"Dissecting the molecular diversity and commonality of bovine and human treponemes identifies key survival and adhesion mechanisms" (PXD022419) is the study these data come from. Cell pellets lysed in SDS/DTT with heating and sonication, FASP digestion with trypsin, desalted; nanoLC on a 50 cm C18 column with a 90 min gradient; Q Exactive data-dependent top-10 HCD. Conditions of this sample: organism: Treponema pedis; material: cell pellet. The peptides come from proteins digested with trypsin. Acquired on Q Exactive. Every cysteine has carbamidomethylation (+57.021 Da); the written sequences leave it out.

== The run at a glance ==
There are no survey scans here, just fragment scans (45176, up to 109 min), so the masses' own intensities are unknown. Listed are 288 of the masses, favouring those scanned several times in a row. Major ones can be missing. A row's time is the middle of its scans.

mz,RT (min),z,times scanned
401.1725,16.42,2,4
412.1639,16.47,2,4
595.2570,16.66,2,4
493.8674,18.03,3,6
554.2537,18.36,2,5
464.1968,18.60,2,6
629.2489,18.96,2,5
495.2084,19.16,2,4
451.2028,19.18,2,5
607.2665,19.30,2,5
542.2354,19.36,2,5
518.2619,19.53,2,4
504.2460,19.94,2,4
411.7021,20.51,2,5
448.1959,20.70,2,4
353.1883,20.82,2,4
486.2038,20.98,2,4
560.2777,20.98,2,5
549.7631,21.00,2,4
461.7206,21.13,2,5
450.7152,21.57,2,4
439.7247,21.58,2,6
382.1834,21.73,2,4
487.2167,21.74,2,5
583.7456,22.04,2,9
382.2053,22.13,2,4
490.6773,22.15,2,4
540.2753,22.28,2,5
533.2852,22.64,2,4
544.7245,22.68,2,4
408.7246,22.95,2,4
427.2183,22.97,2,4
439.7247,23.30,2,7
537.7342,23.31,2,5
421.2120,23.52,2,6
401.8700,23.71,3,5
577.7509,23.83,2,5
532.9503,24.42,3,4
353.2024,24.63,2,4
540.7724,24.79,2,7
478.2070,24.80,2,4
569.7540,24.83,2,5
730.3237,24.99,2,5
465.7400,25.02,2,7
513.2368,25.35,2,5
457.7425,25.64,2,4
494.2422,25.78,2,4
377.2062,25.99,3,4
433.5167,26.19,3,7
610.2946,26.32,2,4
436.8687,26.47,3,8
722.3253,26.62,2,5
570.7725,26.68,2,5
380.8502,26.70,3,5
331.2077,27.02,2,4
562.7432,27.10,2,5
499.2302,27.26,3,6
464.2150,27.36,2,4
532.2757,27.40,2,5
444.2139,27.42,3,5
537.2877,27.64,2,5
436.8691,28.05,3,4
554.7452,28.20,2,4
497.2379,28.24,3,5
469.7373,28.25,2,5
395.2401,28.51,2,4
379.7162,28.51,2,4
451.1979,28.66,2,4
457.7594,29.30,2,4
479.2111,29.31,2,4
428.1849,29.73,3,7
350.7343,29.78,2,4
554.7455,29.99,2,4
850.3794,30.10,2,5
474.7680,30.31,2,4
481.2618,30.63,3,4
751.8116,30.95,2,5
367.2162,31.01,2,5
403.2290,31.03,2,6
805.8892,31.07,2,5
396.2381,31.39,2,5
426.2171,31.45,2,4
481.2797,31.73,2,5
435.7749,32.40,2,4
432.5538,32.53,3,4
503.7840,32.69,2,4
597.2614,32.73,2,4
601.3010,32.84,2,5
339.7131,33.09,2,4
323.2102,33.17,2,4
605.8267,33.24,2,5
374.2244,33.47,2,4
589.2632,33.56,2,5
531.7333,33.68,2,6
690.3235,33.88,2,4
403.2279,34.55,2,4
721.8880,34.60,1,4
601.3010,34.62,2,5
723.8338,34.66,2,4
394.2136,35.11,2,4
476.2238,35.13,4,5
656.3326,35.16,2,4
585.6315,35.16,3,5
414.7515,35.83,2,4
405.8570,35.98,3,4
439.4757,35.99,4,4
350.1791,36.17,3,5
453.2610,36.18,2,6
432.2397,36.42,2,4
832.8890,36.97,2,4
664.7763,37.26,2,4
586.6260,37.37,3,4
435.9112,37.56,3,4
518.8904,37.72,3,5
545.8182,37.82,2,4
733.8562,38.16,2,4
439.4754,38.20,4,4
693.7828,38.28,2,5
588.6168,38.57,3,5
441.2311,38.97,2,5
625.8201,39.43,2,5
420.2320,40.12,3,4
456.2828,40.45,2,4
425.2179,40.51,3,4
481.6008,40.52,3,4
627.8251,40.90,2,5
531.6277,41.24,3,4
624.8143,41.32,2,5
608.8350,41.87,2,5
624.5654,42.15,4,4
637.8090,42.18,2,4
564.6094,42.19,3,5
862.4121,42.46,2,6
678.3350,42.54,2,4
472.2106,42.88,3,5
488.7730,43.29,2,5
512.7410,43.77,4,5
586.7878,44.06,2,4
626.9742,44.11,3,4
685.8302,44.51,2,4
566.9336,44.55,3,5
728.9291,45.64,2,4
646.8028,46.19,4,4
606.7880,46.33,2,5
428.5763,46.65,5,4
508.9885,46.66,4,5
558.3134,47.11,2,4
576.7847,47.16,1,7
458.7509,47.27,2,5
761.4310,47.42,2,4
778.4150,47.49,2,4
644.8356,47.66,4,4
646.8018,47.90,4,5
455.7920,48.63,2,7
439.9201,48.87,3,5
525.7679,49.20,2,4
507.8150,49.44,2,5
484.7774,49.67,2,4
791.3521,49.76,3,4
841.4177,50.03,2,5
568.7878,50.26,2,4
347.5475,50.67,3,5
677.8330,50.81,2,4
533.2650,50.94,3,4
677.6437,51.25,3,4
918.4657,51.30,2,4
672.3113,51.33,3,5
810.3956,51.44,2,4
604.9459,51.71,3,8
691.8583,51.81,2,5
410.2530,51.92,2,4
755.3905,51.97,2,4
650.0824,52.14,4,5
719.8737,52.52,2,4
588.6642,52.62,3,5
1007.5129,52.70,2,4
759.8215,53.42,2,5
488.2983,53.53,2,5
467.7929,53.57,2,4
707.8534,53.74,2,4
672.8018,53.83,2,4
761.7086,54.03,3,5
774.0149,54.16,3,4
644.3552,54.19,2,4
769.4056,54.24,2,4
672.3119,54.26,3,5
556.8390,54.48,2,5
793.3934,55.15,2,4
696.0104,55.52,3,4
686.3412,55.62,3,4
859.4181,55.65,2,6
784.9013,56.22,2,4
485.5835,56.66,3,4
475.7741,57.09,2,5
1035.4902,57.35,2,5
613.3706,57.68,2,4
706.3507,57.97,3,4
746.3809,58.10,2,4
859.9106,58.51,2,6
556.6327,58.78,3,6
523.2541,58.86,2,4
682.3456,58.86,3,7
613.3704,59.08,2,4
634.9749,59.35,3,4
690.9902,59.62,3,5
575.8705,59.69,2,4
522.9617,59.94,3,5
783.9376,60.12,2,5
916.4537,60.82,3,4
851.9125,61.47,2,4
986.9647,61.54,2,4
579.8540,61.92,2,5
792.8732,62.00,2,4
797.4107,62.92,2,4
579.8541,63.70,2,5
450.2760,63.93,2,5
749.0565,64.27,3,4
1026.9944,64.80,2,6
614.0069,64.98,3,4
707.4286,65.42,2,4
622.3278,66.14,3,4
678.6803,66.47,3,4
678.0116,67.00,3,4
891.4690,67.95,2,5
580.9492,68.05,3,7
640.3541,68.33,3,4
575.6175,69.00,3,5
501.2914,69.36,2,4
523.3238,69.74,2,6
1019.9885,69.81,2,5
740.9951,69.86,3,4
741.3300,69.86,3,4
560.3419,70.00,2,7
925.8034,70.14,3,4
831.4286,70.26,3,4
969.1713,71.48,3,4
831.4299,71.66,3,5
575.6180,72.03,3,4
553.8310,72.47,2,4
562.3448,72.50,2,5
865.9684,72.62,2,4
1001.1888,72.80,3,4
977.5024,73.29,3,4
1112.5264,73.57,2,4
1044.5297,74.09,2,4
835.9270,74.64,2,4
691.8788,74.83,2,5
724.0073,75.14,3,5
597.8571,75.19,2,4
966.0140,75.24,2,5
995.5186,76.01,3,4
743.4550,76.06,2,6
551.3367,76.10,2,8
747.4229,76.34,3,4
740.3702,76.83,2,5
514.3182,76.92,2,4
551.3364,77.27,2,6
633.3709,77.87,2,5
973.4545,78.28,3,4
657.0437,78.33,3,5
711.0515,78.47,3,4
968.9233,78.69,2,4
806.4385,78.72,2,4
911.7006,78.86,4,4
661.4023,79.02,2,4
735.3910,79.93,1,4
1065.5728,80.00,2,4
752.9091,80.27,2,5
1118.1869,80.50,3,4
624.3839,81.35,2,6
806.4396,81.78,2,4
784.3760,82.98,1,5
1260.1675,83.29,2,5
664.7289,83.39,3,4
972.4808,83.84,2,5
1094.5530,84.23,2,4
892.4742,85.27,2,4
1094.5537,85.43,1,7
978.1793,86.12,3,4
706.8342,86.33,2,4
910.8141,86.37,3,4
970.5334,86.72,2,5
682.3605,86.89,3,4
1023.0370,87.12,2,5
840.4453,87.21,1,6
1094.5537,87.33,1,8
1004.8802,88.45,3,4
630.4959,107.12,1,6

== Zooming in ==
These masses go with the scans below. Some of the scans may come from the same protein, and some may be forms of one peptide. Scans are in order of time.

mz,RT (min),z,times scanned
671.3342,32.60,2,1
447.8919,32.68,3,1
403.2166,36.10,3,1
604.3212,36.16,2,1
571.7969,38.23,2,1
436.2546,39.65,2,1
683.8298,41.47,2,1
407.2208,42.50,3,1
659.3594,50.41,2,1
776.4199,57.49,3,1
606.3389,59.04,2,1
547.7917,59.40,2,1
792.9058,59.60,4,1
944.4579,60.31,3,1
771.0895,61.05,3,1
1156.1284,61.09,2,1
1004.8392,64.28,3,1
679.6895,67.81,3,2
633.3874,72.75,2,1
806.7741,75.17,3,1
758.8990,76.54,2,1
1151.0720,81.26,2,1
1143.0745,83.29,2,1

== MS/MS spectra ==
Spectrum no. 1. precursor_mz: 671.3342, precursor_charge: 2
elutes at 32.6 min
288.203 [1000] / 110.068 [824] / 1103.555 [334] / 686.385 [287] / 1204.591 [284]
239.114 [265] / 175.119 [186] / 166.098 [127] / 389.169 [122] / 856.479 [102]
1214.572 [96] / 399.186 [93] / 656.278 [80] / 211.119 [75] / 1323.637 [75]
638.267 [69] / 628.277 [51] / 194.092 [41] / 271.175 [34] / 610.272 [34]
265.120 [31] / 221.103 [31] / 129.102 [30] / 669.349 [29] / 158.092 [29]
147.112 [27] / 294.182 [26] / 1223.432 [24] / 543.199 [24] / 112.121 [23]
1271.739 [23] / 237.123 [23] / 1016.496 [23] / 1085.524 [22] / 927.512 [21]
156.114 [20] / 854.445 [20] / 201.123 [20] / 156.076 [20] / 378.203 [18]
Explained peaks: 175.12 (y1 +R) | 288.20 (y2 +I) | 686.39 (y6) | 856.48 (y8 +GI) | 1103.56 (y10 +SC) | 1204.59 (y11 +T) | 239.11 (b2 +HT) | 543.20 (b5 +SCG) | 656.28 (b6 +I) | 158.09 (y1-NH3) | 271.18 (y2-NH3) | 669.35 (y6-NH3) | 221.10 (b2-H2O) | 638.27 (b6-H2O) | 211.12 (a2) | 399.19 (internal PSVD)
Match: HTSCGIPSVDIR, 99%
From: Hsp20/alpha crystallin (TPE_1460, S5ZUS9, Treponema pedis)

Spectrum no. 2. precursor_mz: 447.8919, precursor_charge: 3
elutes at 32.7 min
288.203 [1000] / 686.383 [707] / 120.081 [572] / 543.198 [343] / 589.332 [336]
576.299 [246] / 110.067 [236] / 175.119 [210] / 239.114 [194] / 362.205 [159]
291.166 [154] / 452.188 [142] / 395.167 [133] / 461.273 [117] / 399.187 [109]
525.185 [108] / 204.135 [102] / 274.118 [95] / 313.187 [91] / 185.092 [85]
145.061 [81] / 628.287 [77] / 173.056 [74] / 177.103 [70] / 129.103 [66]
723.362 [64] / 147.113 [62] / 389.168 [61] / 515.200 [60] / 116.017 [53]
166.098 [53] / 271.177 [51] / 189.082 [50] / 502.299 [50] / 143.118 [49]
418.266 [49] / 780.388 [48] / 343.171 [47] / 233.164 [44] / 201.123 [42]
The same neutral mass as scan 1, at another charge and at about the same time. Recurring here: scan 1's b2, b5, y1, y2 and y6.
Explained peaks: 175.12 (y1 +R) | 288.20 (y2 +I) | 502.30 (y4 +VD) | 589.33 (y5 +S) | 686.38 (y6 +P) | 239.11 (b2 +HT) | 543.20 (b5 +SCG) | 271.18 (y2-NH3) | 525.19 (b5-H2O) | 515.20 (a5) | 185.09 (internal PS) | 399.19 (internal PSVD)
Match: HTSCGIPSVDIR, 99%
From: Hsp20/alpha crystallin (TPE_1460, S5ZUS9, Treponema pedis)

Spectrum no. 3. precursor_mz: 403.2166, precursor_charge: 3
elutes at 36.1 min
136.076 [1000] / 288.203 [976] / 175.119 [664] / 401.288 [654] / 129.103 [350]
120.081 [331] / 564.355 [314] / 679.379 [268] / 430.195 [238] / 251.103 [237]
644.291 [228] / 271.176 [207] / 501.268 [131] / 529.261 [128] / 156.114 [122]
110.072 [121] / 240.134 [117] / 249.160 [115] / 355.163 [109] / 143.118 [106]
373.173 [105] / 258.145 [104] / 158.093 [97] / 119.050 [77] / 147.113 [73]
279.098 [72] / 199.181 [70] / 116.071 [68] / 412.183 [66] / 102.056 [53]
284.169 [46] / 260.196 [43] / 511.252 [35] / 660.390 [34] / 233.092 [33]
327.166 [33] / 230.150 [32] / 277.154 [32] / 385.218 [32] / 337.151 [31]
Explained peaks: 175.12 (y1 +R) | 288.20 (y2 +L) | 401.29 (y3 +I) | 564.36 (y4 +Y) | 679.38 (y5 +D) | 258.15 (b2 +KE) | 373.17 (b3 +D) | 430.20 (b4 +G) | 529.26 (b5 +V) | 644.29 (b6 +D) | 158.09 (y1-NH3) | 271.18 (y2-NH3) | 240.13 (b2-H2O) | 355.16 (b3-H2O) | 412.18 (b4-H2O) | 511.25 (b5-H2O) | 230.15 (a2) | 501.27 (a5) | 249.16 (internal YI-CO) | 251.10 (internal DY-CO) | 277.15 (internal YI) | 279.10 (internal DY) | 102.06 (immonium E) | 136.08 (immonium Y)
Match: KEDGVDYILR, 99%
From: Hsp20/alpha crystallin (TPE_1460, S5ZUS9, Treponema pedis)

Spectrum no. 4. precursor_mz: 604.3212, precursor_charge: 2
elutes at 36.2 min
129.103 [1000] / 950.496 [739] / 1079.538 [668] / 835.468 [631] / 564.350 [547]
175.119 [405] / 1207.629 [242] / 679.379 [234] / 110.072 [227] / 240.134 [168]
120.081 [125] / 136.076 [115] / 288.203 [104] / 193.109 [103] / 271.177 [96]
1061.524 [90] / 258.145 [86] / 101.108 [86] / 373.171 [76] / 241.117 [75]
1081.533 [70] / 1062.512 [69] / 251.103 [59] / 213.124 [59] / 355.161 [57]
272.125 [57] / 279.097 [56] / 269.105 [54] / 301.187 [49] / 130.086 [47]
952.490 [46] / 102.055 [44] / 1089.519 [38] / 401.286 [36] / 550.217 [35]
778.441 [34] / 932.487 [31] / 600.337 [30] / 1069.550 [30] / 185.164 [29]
Same neutral mass as scan 3, at another charge and at about the same time. The peaks in common include that scan's b2, b3, y1, y2, y3, y4 and y5.
Explained peaks: 175.12 (y1 +R) | 288.20 (y2 +L) | 401.29 (y3 +I) | 564.35 (y4 +Y) | 679.38 (y5 +D) | 778.44 (y6 +V) | 835.47 (y7 +G) | 950.50 (y8 +D) | 1079.54 (y9 +E) | 258.15 (b2 +KE) | 373.17 (b3 +D) | 271.18 (y2-NH3) | 932.49 (y8-H2O) | 1061.52 (y9-H2O) | 1062.51 (y9-NH3) | 240.13 (b2-H2O) | 241.12 (b2-NH3) | 355.16 (b3-H2O) | 101.11 (a1) | 1207.63 (parent) | 251.10 (internal DY-CO) | 272.13 (internal DGV) | 279.10 (internal DY) | 102.06 (immonium E) | 136.08 (immonium Y)
Match: KEDGVDYILR, 99%
From: Hsp20/alpha crystallin (TPE_1460, S5ZUS9, Treponema pedis)

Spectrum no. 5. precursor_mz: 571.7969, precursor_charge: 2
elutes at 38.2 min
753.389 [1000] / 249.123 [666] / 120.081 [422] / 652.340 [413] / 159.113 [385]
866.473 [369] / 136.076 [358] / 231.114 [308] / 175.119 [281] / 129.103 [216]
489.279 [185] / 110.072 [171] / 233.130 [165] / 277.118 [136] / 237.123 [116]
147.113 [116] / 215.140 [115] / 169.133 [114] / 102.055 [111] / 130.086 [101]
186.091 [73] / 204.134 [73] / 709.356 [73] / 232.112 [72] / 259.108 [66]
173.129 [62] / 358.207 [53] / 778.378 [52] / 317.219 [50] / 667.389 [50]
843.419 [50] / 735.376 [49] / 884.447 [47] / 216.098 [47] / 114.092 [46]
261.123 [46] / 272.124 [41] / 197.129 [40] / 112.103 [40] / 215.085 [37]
Explained peaks: 175.12 (y1 +R) | 489.28 (y4 +NTV) | 652.34 (y5 +Y) | 753.39 (y6 +T) | 866.47 (y7 +I) | 277.12 (b2 +EF) | 358.21 (y3-NH3) | 735.38 (y6-H2O) | 259.11 (b2-H2O) | 102.06 (a1) | 249.12 (a2) | 197.13 (internal IT-H2O) | 215.14 (internal IT) | 216.10 (internal NT) | 120.08 (immonium F) | 136.08 (immonium Y)
Match: EFITYNTVR, 99%
From: Phosphoribosyl transferase (TPE_1940, S6A8U0, Treponema pedis)

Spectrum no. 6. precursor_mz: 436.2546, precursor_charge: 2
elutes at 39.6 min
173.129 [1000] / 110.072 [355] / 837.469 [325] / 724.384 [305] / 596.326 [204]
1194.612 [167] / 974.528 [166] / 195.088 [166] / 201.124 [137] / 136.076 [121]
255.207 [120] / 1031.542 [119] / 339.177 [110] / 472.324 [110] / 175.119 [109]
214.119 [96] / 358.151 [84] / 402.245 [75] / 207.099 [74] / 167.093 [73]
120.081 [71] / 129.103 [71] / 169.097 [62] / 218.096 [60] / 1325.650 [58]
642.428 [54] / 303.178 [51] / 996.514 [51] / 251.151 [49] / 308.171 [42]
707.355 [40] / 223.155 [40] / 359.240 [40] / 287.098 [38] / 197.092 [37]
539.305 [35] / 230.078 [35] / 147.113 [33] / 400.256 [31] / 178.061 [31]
Explained peaks: 175.12 (y1 +R) | 359.24 (y3 +LA) | 472.32 (y4 +L) | 642.43 (y6 +GL) | 230.08 (b2 +DN) | 287.10 (b3 +G)
Match: DNGLLLAR, 90%
From: Phosphoribosyl transferase (TPE_1940, S6A8U0, Treponema pedis)
Further peaks fit a co-eluting peptide: SIVNMYGHLQGHVQR/4 at m/z 435.48, with 201.12 (b2) | 303.18 (y2) | 402.25 (y3) | 539.31 (y4) | 596.33 (y5) | 724.38 (y6) | 837.47 (y7) | 974.53 (y8) | 1031.54 (y9) | 1194.61 (y10) | 1325.65 (y11)

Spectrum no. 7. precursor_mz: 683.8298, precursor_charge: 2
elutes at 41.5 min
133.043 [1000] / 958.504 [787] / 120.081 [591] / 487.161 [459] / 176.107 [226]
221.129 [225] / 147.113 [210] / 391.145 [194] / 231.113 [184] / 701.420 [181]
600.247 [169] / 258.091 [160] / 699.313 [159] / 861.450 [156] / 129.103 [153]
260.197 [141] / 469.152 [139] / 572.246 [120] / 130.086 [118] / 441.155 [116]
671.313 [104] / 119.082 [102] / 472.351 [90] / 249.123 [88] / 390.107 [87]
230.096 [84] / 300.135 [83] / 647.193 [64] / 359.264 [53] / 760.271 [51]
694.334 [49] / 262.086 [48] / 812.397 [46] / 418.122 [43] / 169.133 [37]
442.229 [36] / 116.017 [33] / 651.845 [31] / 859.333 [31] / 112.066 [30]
Explained peaks: 147.11 (y1 +K) | 260.20 (y2 +L) | 359.26 (y3 +V) | 472.35 (y4 +I) | 701.42 (y7 +GGD) | 861.45 (y8 +C) | 958.50 (y9 +P) | 249.12 (b2 +FT) | 129.10 (y1-H2O) | 130.09 (y1-NH3) | 231.11 (b2-H2O) | 391.15 (b3-H2O) | 221.13 (a2) | 230.10 (internal CP-CO) | 258.09 (internal CP) | 262.09 (internal TC) | 390.11 (internal CGGD) | 418.12 (internal CPC) | 487.16 (internal PCGGD) | 600.25 (internal PCGGDI) | 120.08 (immonium F) | 133.04 (immonium C(cam))
Match: FTCPCGGDIVLK, 99%
From: a variant or close relative of Uncharacterized protein (HMPREF9195_02091, A0AA87TE80, Treponema medium)

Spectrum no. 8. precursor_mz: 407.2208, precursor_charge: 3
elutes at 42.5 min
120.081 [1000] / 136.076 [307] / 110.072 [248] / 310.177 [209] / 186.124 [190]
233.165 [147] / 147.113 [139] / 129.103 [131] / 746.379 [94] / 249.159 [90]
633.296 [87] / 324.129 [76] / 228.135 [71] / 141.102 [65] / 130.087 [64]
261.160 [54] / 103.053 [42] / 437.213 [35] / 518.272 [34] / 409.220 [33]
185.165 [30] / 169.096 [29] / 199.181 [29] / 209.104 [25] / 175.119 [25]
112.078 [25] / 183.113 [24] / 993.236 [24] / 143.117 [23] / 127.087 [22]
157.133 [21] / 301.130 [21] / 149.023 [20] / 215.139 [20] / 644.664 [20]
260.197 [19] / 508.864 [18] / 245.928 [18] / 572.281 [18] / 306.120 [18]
Explained peaks: 147.11 (y1 +K) | 310.18 (y2 +Y) | 518.27 (y4 +AH) | 633.30 (y5 +D) | 746.38 (y6 +I) | 261.16 (b2 +FL) | 129.10 (y1-H2O) | 130.09 (y1-NH3) | 233.17 (a2) | 209.10 (internal AH) | 228.14 (internal LN) | 301.13 (internal HY) | 324.13 (internal DAH) | 437.21 (internal IDAH) | 110.07 (immonium H) | 120.08 (immonium F) | 136.08 (immonium Y)
Match: FLNVIDAHYK, 99%
From: WecB/TagA/CpsF family glycosyl transferase (TPE_1678, S5ZV82, Treponema pedis)

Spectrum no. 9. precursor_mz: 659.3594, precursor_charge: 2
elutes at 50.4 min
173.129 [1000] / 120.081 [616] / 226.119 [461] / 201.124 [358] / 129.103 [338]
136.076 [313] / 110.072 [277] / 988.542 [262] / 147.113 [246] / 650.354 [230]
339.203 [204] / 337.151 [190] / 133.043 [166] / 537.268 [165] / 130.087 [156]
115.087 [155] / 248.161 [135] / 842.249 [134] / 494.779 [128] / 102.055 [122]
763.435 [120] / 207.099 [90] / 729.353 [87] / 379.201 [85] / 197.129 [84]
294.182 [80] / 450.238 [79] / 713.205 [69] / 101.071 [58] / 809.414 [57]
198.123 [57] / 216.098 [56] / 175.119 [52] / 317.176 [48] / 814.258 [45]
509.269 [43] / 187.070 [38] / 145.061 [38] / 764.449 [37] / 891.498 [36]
Explained peaks: 147.11 (y1 +K) | 248.16 (y2 +T) | 379.20 (y3 +M) | 450.24 (y4 +A) | 537.27 (y5 +S) | 650.35 (y6 +I) | 763.44 (y7 +I) | 891.50 (y8 +Q) | 988.54 (y9 +P) | 494.78 (y9^2) | 201.12 (b2 +SL) | 129.10 (y1-H2O) | 130.09 (y1-NH3) | 173.13 (a2) | 198.12 (internal PQ-CO) | 226.12 (internal PQ) | 339.20 (internal PQI) | 101.07 (immonium Q) | 102.06 (immonium E)
Match: SLEPQIISAMTK, 99%
From: WecB/TagA/CpsF family glycosyl transferase (TPE_1678, S5ZV82, Treponema pedis)

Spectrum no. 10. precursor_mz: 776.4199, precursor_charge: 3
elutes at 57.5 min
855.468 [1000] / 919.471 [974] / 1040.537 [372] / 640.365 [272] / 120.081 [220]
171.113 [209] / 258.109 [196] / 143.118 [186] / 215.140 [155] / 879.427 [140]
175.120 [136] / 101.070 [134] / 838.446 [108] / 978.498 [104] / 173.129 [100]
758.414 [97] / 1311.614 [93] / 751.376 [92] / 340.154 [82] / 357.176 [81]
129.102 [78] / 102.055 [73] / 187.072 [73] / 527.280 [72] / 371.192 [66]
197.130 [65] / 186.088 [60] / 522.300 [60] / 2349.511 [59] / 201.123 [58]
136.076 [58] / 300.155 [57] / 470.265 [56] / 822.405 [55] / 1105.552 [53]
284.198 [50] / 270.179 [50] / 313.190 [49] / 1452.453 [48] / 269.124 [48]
Explained peaks: 175.12 (y1 +R) | 822.41 (y7) | 919.47 (y8 +P) | 171.11 (b2 +IG) | 300.16 (b3 +E) | 371.19 (b4 +A) | 470.27 (b5 +V) | 527.28 (b6 +G) | 640.37 (b7 +I) | 758.41 (y7-CH4SO) | 855.47 (y8-CH4SO) | 143.12 (a2) | 258.11 (internal GEA) | 270.18 (internal VGI) | 284.20 (internal GII) | 357.18 (internal GEAV) | 101.07 (immonium Q) | 102.06 (immonium E)
Match: IGEAVGIIAAQSIGQPGTQLTM(ox)R, 90%
From: DNA-directed RNA polymerase subunit beta' (rpoC, A0AA87NRH8, Treponema medium)
Further peaks fit a co-eluting peptide: EIDAFVQNDFSLR/2 at m/z 777.38, with 522.30 (y4) | 751.38 (y6) | 879.43 (y7) | 978.50 (y8)

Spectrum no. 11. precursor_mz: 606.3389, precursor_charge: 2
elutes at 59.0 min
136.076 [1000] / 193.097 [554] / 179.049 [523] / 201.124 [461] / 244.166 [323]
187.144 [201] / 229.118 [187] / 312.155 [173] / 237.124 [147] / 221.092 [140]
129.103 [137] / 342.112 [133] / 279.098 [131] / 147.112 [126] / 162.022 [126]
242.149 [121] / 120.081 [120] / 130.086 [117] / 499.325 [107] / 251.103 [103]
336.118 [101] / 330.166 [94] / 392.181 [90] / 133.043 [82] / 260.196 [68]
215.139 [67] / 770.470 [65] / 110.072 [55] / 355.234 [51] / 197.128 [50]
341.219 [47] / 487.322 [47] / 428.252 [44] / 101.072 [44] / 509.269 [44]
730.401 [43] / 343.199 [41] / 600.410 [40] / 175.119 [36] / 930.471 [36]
Explained peaks: 147.11 (y1 +K) | 260.20 (y2 +L) | 487.32 (y4 +QV) | 600.41 (y5 +I) | 221.09 (b2 +GY) | 336.12 (b3 +D) | 129.10 (y1-H2O) | 130.09 (y1-NH3) | 193.10 (a2) | 341.22 (internal IQV) | 355.23 (internal LIQ) | 392.18 (internal DYL) | 101.07 (immonium Q) | 136.08 (immonium Y)
Match: GYDYLIQVLK, 99%
From: WecB/TagA/CpsF family glycosyl transferase (TPE_1678, S5ZV82, Treponema pedis)

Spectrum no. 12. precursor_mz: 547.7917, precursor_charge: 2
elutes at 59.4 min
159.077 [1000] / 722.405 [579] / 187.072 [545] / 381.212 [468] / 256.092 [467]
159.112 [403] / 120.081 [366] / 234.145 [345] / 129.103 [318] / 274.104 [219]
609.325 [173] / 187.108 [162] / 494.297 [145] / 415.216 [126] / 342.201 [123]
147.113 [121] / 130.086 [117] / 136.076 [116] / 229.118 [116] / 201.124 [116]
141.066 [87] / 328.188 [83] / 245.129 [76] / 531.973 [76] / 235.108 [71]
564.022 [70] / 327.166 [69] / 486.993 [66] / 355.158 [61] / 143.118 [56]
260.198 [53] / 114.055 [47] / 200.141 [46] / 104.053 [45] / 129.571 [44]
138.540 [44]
Explained peaks: 147.11 (y1 +K) | 234.15 (y2 +S) | 381.21 (y3 +F) | 494.30 (y4 +I) | 609.33 (y5 +D) | 722.41 (y6 +I) | 187.07 (b2 +DA) | 274.10 (b3 +S) | 129.10 (y1-H2O) | 130.09 (y1-NH3) | 256.09 (b3-H2O) | 355.16 (b4-H2O) | 159.08 (a2) | 159.11 (internal SV-CO) | 187.11 (internal SV) | 201.12 (internal ID-CO) | 229.12 (internal ID) | 235.11 (internal FS) | 328.19 (internal VID) | 342.20 (internal IDI) | 415.22 (internal SVID) | 120.08 (immonium F)
Match: DASVIDIFSK, 99%
From: WecB/TagA/CpsF family glycosyl transferase (TPE_1678, S5ZV82, Treponema pedis)

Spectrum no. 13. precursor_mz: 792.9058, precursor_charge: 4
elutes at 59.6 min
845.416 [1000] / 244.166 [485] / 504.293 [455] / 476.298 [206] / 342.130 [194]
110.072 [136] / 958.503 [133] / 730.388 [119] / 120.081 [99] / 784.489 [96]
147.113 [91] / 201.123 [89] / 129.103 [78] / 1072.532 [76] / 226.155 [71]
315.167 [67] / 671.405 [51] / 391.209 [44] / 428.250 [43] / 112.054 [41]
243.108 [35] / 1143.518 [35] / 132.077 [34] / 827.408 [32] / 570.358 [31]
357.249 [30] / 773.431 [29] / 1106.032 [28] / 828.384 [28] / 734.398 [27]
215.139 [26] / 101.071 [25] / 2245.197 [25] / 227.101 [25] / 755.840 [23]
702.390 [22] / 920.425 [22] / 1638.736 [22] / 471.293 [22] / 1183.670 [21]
Explained peaks: 147.11 (y1 +K) | 244.17 (y2 +P) | 357.25 (y3 +I) | 471.29 (y4 +N) | 570.36 (y5 +V) | 671.41 (y6 +T) | 784.49 (y7 +L) | 1183.67 (y11) | 734.40 (y13^2 +HF) | 391.21 (b3 +RFS) | 504.29 (b4 +L) | 730.39 (b6 +PE) | 845.42 (b7 +D) | 958.50 (b8 +I) | 1072.53 (b9 +N) | 1143.52 (b20^2) | 129.10 (y1-H2O) | 226.16 (y2-H2O) | 827.41 (b7-H2O) | 828.38 (b7-NH3) | 476.30 (a4) | 702.39 (a6) | 201.12 (internal SL) | 215.14 (internal LT) | 227.10 (internal PE) | 243.11 (internal NQ) | 315.17 (internal TVN) | 342.13 (internal PED) | 428.25 (internal LTVN) | 101.07 (immonium Q) | 110.07 (immonium H) | 120.08 (immonium F)
Match: RFSLPEDINQDEVSAHFENGVLTVNIPK, 99%
From: Hsp20/alpha crystallin (TPE_1460, S5ZUS9, Treponema pedis)

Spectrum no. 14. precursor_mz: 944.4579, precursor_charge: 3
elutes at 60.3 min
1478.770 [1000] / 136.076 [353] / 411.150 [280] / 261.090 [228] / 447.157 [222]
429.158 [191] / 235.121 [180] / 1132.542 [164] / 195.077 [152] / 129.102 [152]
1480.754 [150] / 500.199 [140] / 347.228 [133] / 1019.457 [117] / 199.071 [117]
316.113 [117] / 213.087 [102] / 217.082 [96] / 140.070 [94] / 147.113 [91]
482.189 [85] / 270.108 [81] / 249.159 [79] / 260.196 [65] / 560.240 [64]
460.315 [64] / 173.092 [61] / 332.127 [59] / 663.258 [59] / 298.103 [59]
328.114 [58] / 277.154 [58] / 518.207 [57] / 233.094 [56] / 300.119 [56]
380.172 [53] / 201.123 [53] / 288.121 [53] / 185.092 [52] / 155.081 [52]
Explained peaks: 147.11 (y1 +K) | 260.20 (y2 +L) | 347.23 (y3 +S) | 460.32 (y4 +I) | 1478.77 (y13) | 518.21 (b5) | 129.10 (y1-H2O) | 213.09 (b2-H2O) | 328.11 (b3-H2O) | 429.16 (b4-H2O) | 500.20 (b5-H2O) | 663.26 (b6-H2O) | 155.08 (internal PG) | 173.09 (internal TA) | 199.07 (internal TD-H2O) | 201.12 (internal IS) | 217.08 (internal TD) | 233.09 (internal ME-CO) | 249.16 (internal YI-CO) | 261.09 (internal ME) | 270.11 (internal DTA-H2O) | 277.15 (internal YI) | 288.12 (internal DTA) | 298.10 (internal EAD-H2O) | 316.11 (internal EAD) | 332.13 (internal MEA) | 447.16 (internal MEAD) | 136.08 (immonium Y)
Match: ETDTAYIMEADLPGYTEKDVEISLK, 90%
From: Hsp20/alpha crystallin (TPE_1460, S5ZUS9, Treponema pedis)

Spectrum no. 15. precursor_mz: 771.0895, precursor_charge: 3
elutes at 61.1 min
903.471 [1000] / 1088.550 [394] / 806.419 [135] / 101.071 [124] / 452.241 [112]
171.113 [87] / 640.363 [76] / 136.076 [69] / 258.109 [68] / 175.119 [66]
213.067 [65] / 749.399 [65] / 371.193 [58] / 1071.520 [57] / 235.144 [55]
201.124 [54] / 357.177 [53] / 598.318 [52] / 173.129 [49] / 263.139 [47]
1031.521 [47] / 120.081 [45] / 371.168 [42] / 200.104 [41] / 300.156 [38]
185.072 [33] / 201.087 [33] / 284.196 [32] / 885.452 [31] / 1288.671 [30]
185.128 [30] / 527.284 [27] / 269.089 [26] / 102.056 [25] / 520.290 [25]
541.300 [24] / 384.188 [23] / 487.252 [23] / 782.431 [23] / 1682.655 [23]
Compared with scan 10, the neutral mass is about 15.99 Da lighter. Shared peaks include that scan's b2, b3, b4, b6, b7 and y1. Shifted by that mass: scan 10's y7 to 806.42, y8 to 903.47.
Explained peaks: 175.12 (y1 +R) | 520.29 (y4 +LTM) | 749.40 (y6 +TQ) | 806.42 (y7 +G) | 903.47 (y8 +P) | 452.24 (y8^2) | 1031.52 (y9 +Q) | 1088.55 (y10 +G) | 1288.67 (y12 +SI) | 171.11 (b2 +IG) | 300.16 (b3 +E) | 371.19 (b4 +A) | 527.28 (b6 +VG) | 640.36 (b7 +I) | 885.45 (y8-H2O) | 1071.52 (y10-NH3) | 173.13 (internal SI-CO) | 185.13 (internal IA) | 200.10 (internal AQ) | 201.09 (internal EA) | 201.12 (internal SI) | 258.11 (internal GEA) | 284.20 (internal GII) | 357.18 (internal GEAV) | 384.19 (internal QPGT) | 598.32 (internal PGTQLT) | 101.07 (immonium Q) | 102.06 (immonium E)
Match: IGEAVGIIAAQSIGQPGTQLTMR, 99%
From: DNA-directed RNA polymerase subunit beta' (rpoC, A0AA87NRH8, Treponema medium)

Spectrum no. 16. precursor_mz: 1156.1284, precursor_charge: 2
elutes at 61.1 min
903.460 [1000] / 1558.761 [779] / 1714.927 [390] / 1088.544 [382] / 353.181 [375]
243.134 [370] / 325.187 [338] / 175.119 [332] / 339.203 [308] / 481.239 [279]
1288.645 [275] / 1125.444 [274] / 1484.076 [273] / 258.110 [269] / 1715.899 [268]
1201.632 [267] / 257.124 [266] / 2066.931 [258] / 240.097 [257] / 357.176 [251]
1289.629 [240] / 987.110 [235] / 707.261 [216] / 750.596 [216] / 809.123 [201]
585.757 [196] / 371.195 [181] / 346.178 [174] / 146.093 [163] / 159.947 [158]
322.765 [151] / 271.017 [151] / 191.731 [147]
Same neutral mass as scan 15, in a different charge state and at about the same time. Recurring here: scan 15's b4, y1, y8, y10 and y12.
Explained peaks: 175.12 (y1 +R) | 903.46 (y8) | 1088.54 (y10 +GQ) | 1201.63 (y11 +I) | 1288.65 (y12 +S) | 1558.76 (y15 +AAQ) | 371.20 (b4) | 353.18 (b4-H2O) | 346.18 (internal LTM) | 357.18 (internal GEAV)
Match: IGEAVGIIAAQSIGQPGTQLTMR, 90%
From: DNA-directed RNA polymerase subunit beta' (rpoC, A0AA87NRH8, Treponema medium)

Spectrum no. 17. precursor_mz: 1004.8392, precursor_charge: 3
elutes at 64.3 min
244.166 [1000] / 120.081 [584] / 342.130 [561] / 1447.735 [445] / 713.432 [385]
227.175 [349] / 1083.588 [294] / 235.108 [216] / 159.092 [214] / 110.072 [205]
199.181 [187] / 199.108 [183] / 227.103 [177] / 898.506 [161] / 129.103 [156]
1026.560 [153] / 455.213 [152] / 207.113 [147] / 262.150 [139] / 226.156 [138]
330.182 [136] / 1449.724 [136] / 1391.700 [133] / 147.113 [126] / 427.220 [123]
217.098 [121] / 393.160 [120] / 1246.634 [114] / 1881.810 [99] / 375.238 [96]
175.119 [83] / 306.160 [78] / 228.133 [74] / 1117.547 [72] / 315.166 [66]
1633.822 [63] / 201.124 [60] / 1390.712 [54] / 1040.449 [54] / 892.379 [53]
Relative to scan 13, this peptide measures about 156.10 Da lighter. The peaks in common include that scan's y1 and y2. Moved by the same mass: scan 13's b3 to 235.11 (b2 here).
Explained peaks: 147.11 (y1 +K) | 244.17 (y2 +P) | 235.11 (b2 +FS) | 129.10 (y1-H2O) | 226.16 (y2-H2O) | 217.10 (b2-H2O) | 330.18 (b3-H2O) | 207.11 (a2) | 315.17 (internal TVN) | 342.13 (internal PED) | 427.22 (internal SLPE) | 455.21 (internal LPED) | 110.07 (immonium H) | 120.08 (immonium F)
Match: FSLPEDINQDEVSAHFENGVLTVNIPK, 60%; alternatively another sequence or form, 40%
From: Hsp20/alpha crystallin (TPE_1460, S5ZUS9, Treponema pedis), if the peptide is right

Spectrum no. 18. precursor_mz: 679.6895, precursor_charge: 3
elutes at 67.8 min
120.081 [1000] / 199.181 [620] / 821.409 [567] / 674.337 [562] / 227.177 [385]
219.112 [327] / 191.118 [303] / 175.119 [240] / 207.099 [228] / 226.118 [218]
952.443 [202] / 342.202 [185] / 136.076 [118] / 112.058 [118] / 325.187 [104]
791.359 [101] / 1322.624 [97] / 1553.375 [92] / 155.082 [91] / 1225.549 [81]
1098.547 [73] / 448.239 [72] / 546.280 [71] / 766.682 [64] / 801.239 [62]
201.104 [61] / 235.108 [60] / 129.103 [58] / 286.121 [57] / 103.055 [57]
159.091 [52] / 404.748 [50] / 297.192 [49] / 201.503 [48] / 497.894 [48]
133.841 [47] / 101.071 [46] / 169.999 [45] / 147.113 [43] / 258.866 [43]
Explained peaks: 147.11 (y1 +K) | 791.36 (y6) | 1225.55 (y10) | 1322.62 (y11 +P) | 227.18 (b2 +II) | 129.10 (y1-H2O) | 199.18 (a2) | 286.12 (internal PMG) | 342.20 (internal LLD) | 101.07 (immonium Q) | 120.08 (immonium F) | 136.08 (immonium Y)
Match: IILLDFPMGFVSQEHYK, 90%
From: Precorrin-2 C(20)-methyltransferase (TPE_1167, S5ZM46, Treponema pedis)

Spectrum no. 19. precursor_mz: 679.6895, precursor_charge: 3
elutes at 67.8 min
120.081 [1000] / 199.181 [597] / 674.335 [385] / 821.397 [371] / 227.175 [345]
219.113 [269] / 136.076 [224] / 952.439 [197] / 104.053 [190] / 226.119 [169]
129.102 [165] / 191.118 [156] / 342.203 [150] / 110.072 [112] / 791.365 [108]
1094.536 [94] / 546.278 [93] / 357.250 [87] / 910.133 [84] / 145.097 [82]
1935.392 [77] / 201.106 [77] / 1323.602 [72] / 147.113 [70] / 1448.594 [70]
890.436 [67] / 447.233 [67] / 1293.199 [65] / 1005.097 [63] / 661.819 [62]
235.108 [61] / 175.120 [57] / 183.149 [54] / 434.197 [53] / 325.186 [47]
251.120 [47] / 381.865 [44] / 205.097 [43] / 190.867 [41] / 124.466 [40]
The same precursor as scan 18 and at about the same time. Recurring here: that scan's b2, y1 and y6.
Explained peaks: 147.11 (y1 +K) | 447.23 (y3 +HY) | 791.37 (y6 +SQE) | 890.44 (y7 +V) | 1094.54 (y9 +GF) | 661.82 (y11^2 +PM) | 227.18 (b2 +II) | 129.10 (y1-H2O) | 199.18 (a2) | 205.10 (internal GF) | 342.20 (internal LLD) | 104.05 (immonium M) | 110.07 (immonium H) | 120.08 (immonium F) | 136.08 (immonium Y)
Match: IILLDFPMGFVSQEHYK, 90%
From: Precorrin-2 C(20)-methyltransferase (TPE_1167, S5ZM46, Treponema pedis)

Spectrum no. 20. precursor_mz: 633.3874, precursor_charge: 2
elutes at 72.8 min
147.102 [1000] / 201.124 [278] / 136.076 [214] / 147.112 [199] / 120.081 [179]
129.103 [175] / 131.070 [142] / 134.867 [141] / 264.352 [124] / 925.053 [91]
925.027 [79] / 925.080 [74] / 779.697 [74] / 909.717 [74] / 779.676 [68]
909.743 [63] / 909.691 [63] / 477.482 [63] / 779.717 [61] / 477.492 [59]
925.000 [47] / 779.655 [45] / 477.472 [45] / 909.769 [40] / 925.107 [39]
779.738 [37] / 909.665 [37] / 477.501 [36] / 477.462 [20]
Explained peaks: no assignments
Match: no confident match

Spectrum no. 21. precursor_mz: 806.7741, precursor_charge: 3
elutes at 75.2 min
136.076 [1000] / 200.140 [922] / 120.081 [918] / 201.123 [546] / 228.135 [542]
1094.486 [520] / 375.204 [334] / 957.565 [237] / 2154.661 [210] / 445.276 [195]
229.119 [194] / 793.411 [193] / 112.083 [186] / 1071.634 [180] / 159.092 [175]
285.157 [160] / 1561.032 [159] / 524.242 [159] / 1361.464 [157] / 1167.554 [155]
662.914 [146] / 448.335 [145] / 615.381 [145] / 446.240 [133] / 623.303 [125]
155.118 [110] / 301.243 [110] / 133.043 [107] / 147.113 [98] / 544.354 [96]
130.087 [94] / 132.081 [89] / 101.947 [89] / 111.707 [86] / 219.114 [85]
Explained peaks: 147.11 (y1 +K) | 445.28 (y4 +NAI) | 544.35 (y5 +V) | 615.38 (y6 +A) | 957.57 (y9 +TLQ) | 228.14 (b2 +NI) | 375.20 (b3 +F) | 446.24 (b4 +A) | 130.09 (y1-NH3) | 200.14 (a2) | 219.11 (internal FA) | 285.16 (internal AVN) | 120.08 (immonium F) | 136.08 (immonium Y)
Match: NIFAVGTGPGAAEYLTLQAVNAIK, 90%
From: Precorrin-2 C(20)-methyltransferase (TPE_1167, S5ZM46, Treponema pedis)

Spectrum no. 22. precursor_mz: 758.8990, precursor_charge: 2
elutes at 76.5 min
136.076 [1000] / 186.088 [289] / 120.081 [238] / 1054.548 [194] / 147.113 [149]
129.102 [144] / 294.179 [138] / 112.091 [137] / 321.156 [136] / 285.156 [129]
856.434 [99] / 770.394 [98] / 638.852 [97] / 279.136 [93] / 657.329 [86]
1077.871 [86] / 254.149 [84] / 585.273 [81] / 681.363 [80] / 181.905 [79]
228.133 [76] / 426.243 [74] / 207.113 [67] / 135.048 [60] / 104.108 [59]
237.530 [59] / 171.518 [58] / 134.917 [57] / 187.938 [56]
Explained peaks: 147.11 (y1 +K) | 294.18 (y2 +F) | 657.33 (y5 +SEF) | 770.39 (y6 +L) | 1054.55 (y9 +GNI) | 186.09 (b3 +GGA) | 129.10 (y1-H2O) | 228.13 (internal NI) | 285.16 (internal LGN) | 120.08 (immonium F) | 136.08 (immonium Y)
Match: GGAYLGNILSEFFK selected as M+1, 90%
From: Phosphoribosyl transferase (TPE_1940, S6A8U0, Treponema pedis)

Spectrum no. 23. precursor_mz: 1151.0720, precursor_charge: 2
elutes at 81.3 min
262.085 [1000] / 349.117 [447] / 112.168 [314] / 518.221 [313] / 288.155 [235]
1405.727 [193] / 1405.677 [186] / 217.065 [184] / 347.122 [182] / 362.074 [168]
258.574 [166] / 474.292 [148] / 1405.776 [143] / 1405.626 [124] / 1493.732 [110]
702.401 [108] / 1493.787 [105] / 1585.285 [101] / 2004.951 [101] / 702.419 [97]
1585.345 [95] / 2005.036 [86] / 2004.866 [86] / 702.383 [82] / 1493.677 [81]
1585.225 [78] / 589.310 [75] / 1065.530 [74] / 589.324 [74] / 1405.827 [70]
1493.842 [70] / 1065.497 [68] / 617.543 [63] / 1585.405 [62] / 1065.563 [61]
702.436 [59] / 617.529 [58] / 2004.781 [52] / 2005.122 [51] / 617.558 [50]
Explained peaks: 474.29 (y4) | 589.32 (y5 +D) | 702.40 (y6 +I) | 1405.73 (y13) | 262.09 (b2 +M(ox)N) | 349.12 (b3 +S) | 288.16 (internal SLS) | 518.22 (internal PSFAD)
Match: M(ox)NSLSLFSPSFADSVIDVLDK, 90%
From: Hsp20/alpha crystallin (TPE_1460, S5ZUS9, Treponema pedis)

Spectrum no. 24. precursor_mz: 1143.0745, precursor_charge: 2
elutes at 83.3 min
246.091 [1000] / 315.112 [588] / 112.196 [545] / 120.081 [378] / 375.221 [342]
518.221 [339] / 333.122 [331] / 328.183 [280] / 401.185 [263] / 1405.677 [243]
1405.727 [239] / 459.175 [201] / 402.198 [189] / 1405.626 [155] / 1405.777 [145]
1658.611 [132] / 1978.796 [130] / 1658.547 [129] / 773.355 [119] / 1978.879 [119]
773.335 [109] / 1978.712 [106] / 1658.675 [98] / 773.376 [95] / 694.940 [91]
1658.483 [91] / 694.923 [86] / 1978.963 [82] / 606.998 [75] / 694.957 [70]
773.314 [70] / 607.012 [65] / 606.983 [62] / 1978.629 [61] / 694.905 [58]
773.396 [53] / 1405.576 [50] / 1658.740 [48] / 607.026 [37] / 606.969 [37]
Relative to scan 23, the neutral mass is about 15.99 Da lighter. Recurring here: scan 23's y13. Moved by the same mass: that scan's b2 to 246.09, b3 to 333.12.
Explained peaks: 375.22 (y3 +LDK) | 1405.73 (y13) | 246.09 (b2 +MN) | 333.12 (b3 +S) | 315.11 (b3-H2O) | 402.20 (internal NSLS) | 518.22 (internal PSFAD) | 120.08 (immonium F)
Match: MNSLSLFSPSFADSVIDVLDK, 60%; alternatively another sequence or form, 40%
From: Hsp20/alpha crystallin (TPE_1460, S5ZUS9, Treponema pedis), if the peptide is right

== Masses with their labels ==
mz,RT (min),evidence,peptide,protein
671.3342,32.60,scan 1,HTSCGIPSVDIR,Hsp20/alpha crystallin (S5ZUS9)
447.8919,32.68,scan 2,HTSCGIPSVDIR,Hsp20/alpha crystallin (S5ZUS9)
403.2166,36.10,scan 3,KEDGVDYILR,Hsp20/alpha crystallin (S5ZUS9)
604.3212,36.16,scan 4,KEDGVDYILR,Hsp20/alpha crystallin (S5ZUS9)
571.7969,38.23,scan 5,EFITYNTVR,Phosphoribosyl transferase (S6A8U0)
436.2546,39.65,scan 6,DNGLLLAR,Phosphoribosyl transferase (S6A8U0)
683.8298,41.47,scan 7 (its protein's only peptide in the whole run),FTCPCGGDIVLK,a variant or close relative of Uncharacterized protein (A0AA87TE80) (rests on one peptide)
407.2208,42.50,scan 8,FLNVIDAHYK,WecB/TagA/CpsF family glycosyl transferase (S5ZV82)
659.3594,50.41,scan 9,SLEPQIISAMTK,WecB/TagA/CpsF family glycosyl transferase (S5ZV82)
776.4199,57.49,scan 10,IGEAVGIIAAQSIGQPGTQLTM(ox)R,rpoC
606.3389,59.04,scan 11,GYDYLIQVLK,WecB/TagA/CpsF family glycosyl transferase (S5ZV82)
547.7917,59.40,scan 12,DASVIDIFSK,WecB/TagA/CpsF family glycosyl transferase (S5ZV82)
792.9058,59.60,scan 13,RFSLPEDINQDEVSAHFENGVLTVNIPK,Hsp20/alpha crystallin (S5ZUS9)
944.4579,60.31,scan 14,ETDTAYIMEADLPGYTEKDVEISLK,Hsp20/alpha crystallin (S5ZUS9)
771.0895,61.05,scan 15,IGEAVGIIAAQSIGQPGTQLTMR,rpoC
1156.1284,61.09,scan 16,IGEAVGIIAAQSIGQPGTQLTMR,rpoC
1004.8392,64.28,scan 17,FSLPEDINQDEVSAHFENGVLTVNIPK (uncertain),"Hsp20/alpha crystallin (S5ZUS9), if the peptide is right"
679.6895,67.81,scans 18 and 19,IILLDFPMGFVSQEHYK,Precorrin-2 C(20)-methyltransferase (S5ZM46)
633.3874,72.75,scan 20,unknown,-
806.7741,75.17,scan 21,NIFAVGTGPGAAEYLTLQAVNAIK,Precorrin-2 C(20)-methyltransferase (S5ZM46)
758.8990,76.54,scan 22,GGAYLGNILSEFFK selected as M+1,Phosphoribosyl transferase (S6A8U0)
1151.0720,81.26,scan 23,M(ox)NSLSLFSPSFADSVIDVLDK,Hsp20/alpha crystallin (S5ZUS9)
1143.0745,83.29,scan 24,MNSLSLFSPSFADSVIDVLDK (uncertain),"Hsp20/alpha crystallin (S5ZUS9), if the peptide is right"

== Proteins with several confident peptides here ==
- Scans 1, 2, 3, 4, 13, 14 and 23: 5 peptides of Hsp20/alpha crystallin (TPE_1460, S5ZUS9, Treponema pedis). These scans cover residues 1-21, 35-71, 90-99 and 109-136 of its 150 residues. Scans 17 and 24 may belong here too.
- Scans 5, 6 and 22: 3 peptides of Phosphoribosyl transferase (TPE_1940, S6A8U0, Treponema pedis). These scans cover residues 3-19 and 37-50 of its 200 residues.
- Scans 8, 9, 11 and 12: 4 peptides of WecB/TagA/CpsF family glycosyl transferase (TPE_1678, S5ZV82, Treponema pedis). These scans cover residues 95-104, 143-154, 188-197 and 210-219 of its 249 residues.
- Scans 18, 19 and 21: 2 peptides of Precorrin-2 C(20)-methyltransferase (TPE_1167, S5ZM46, Treponema pedis). These scans cover residues 3-26 and 55-71 of its 233 residues.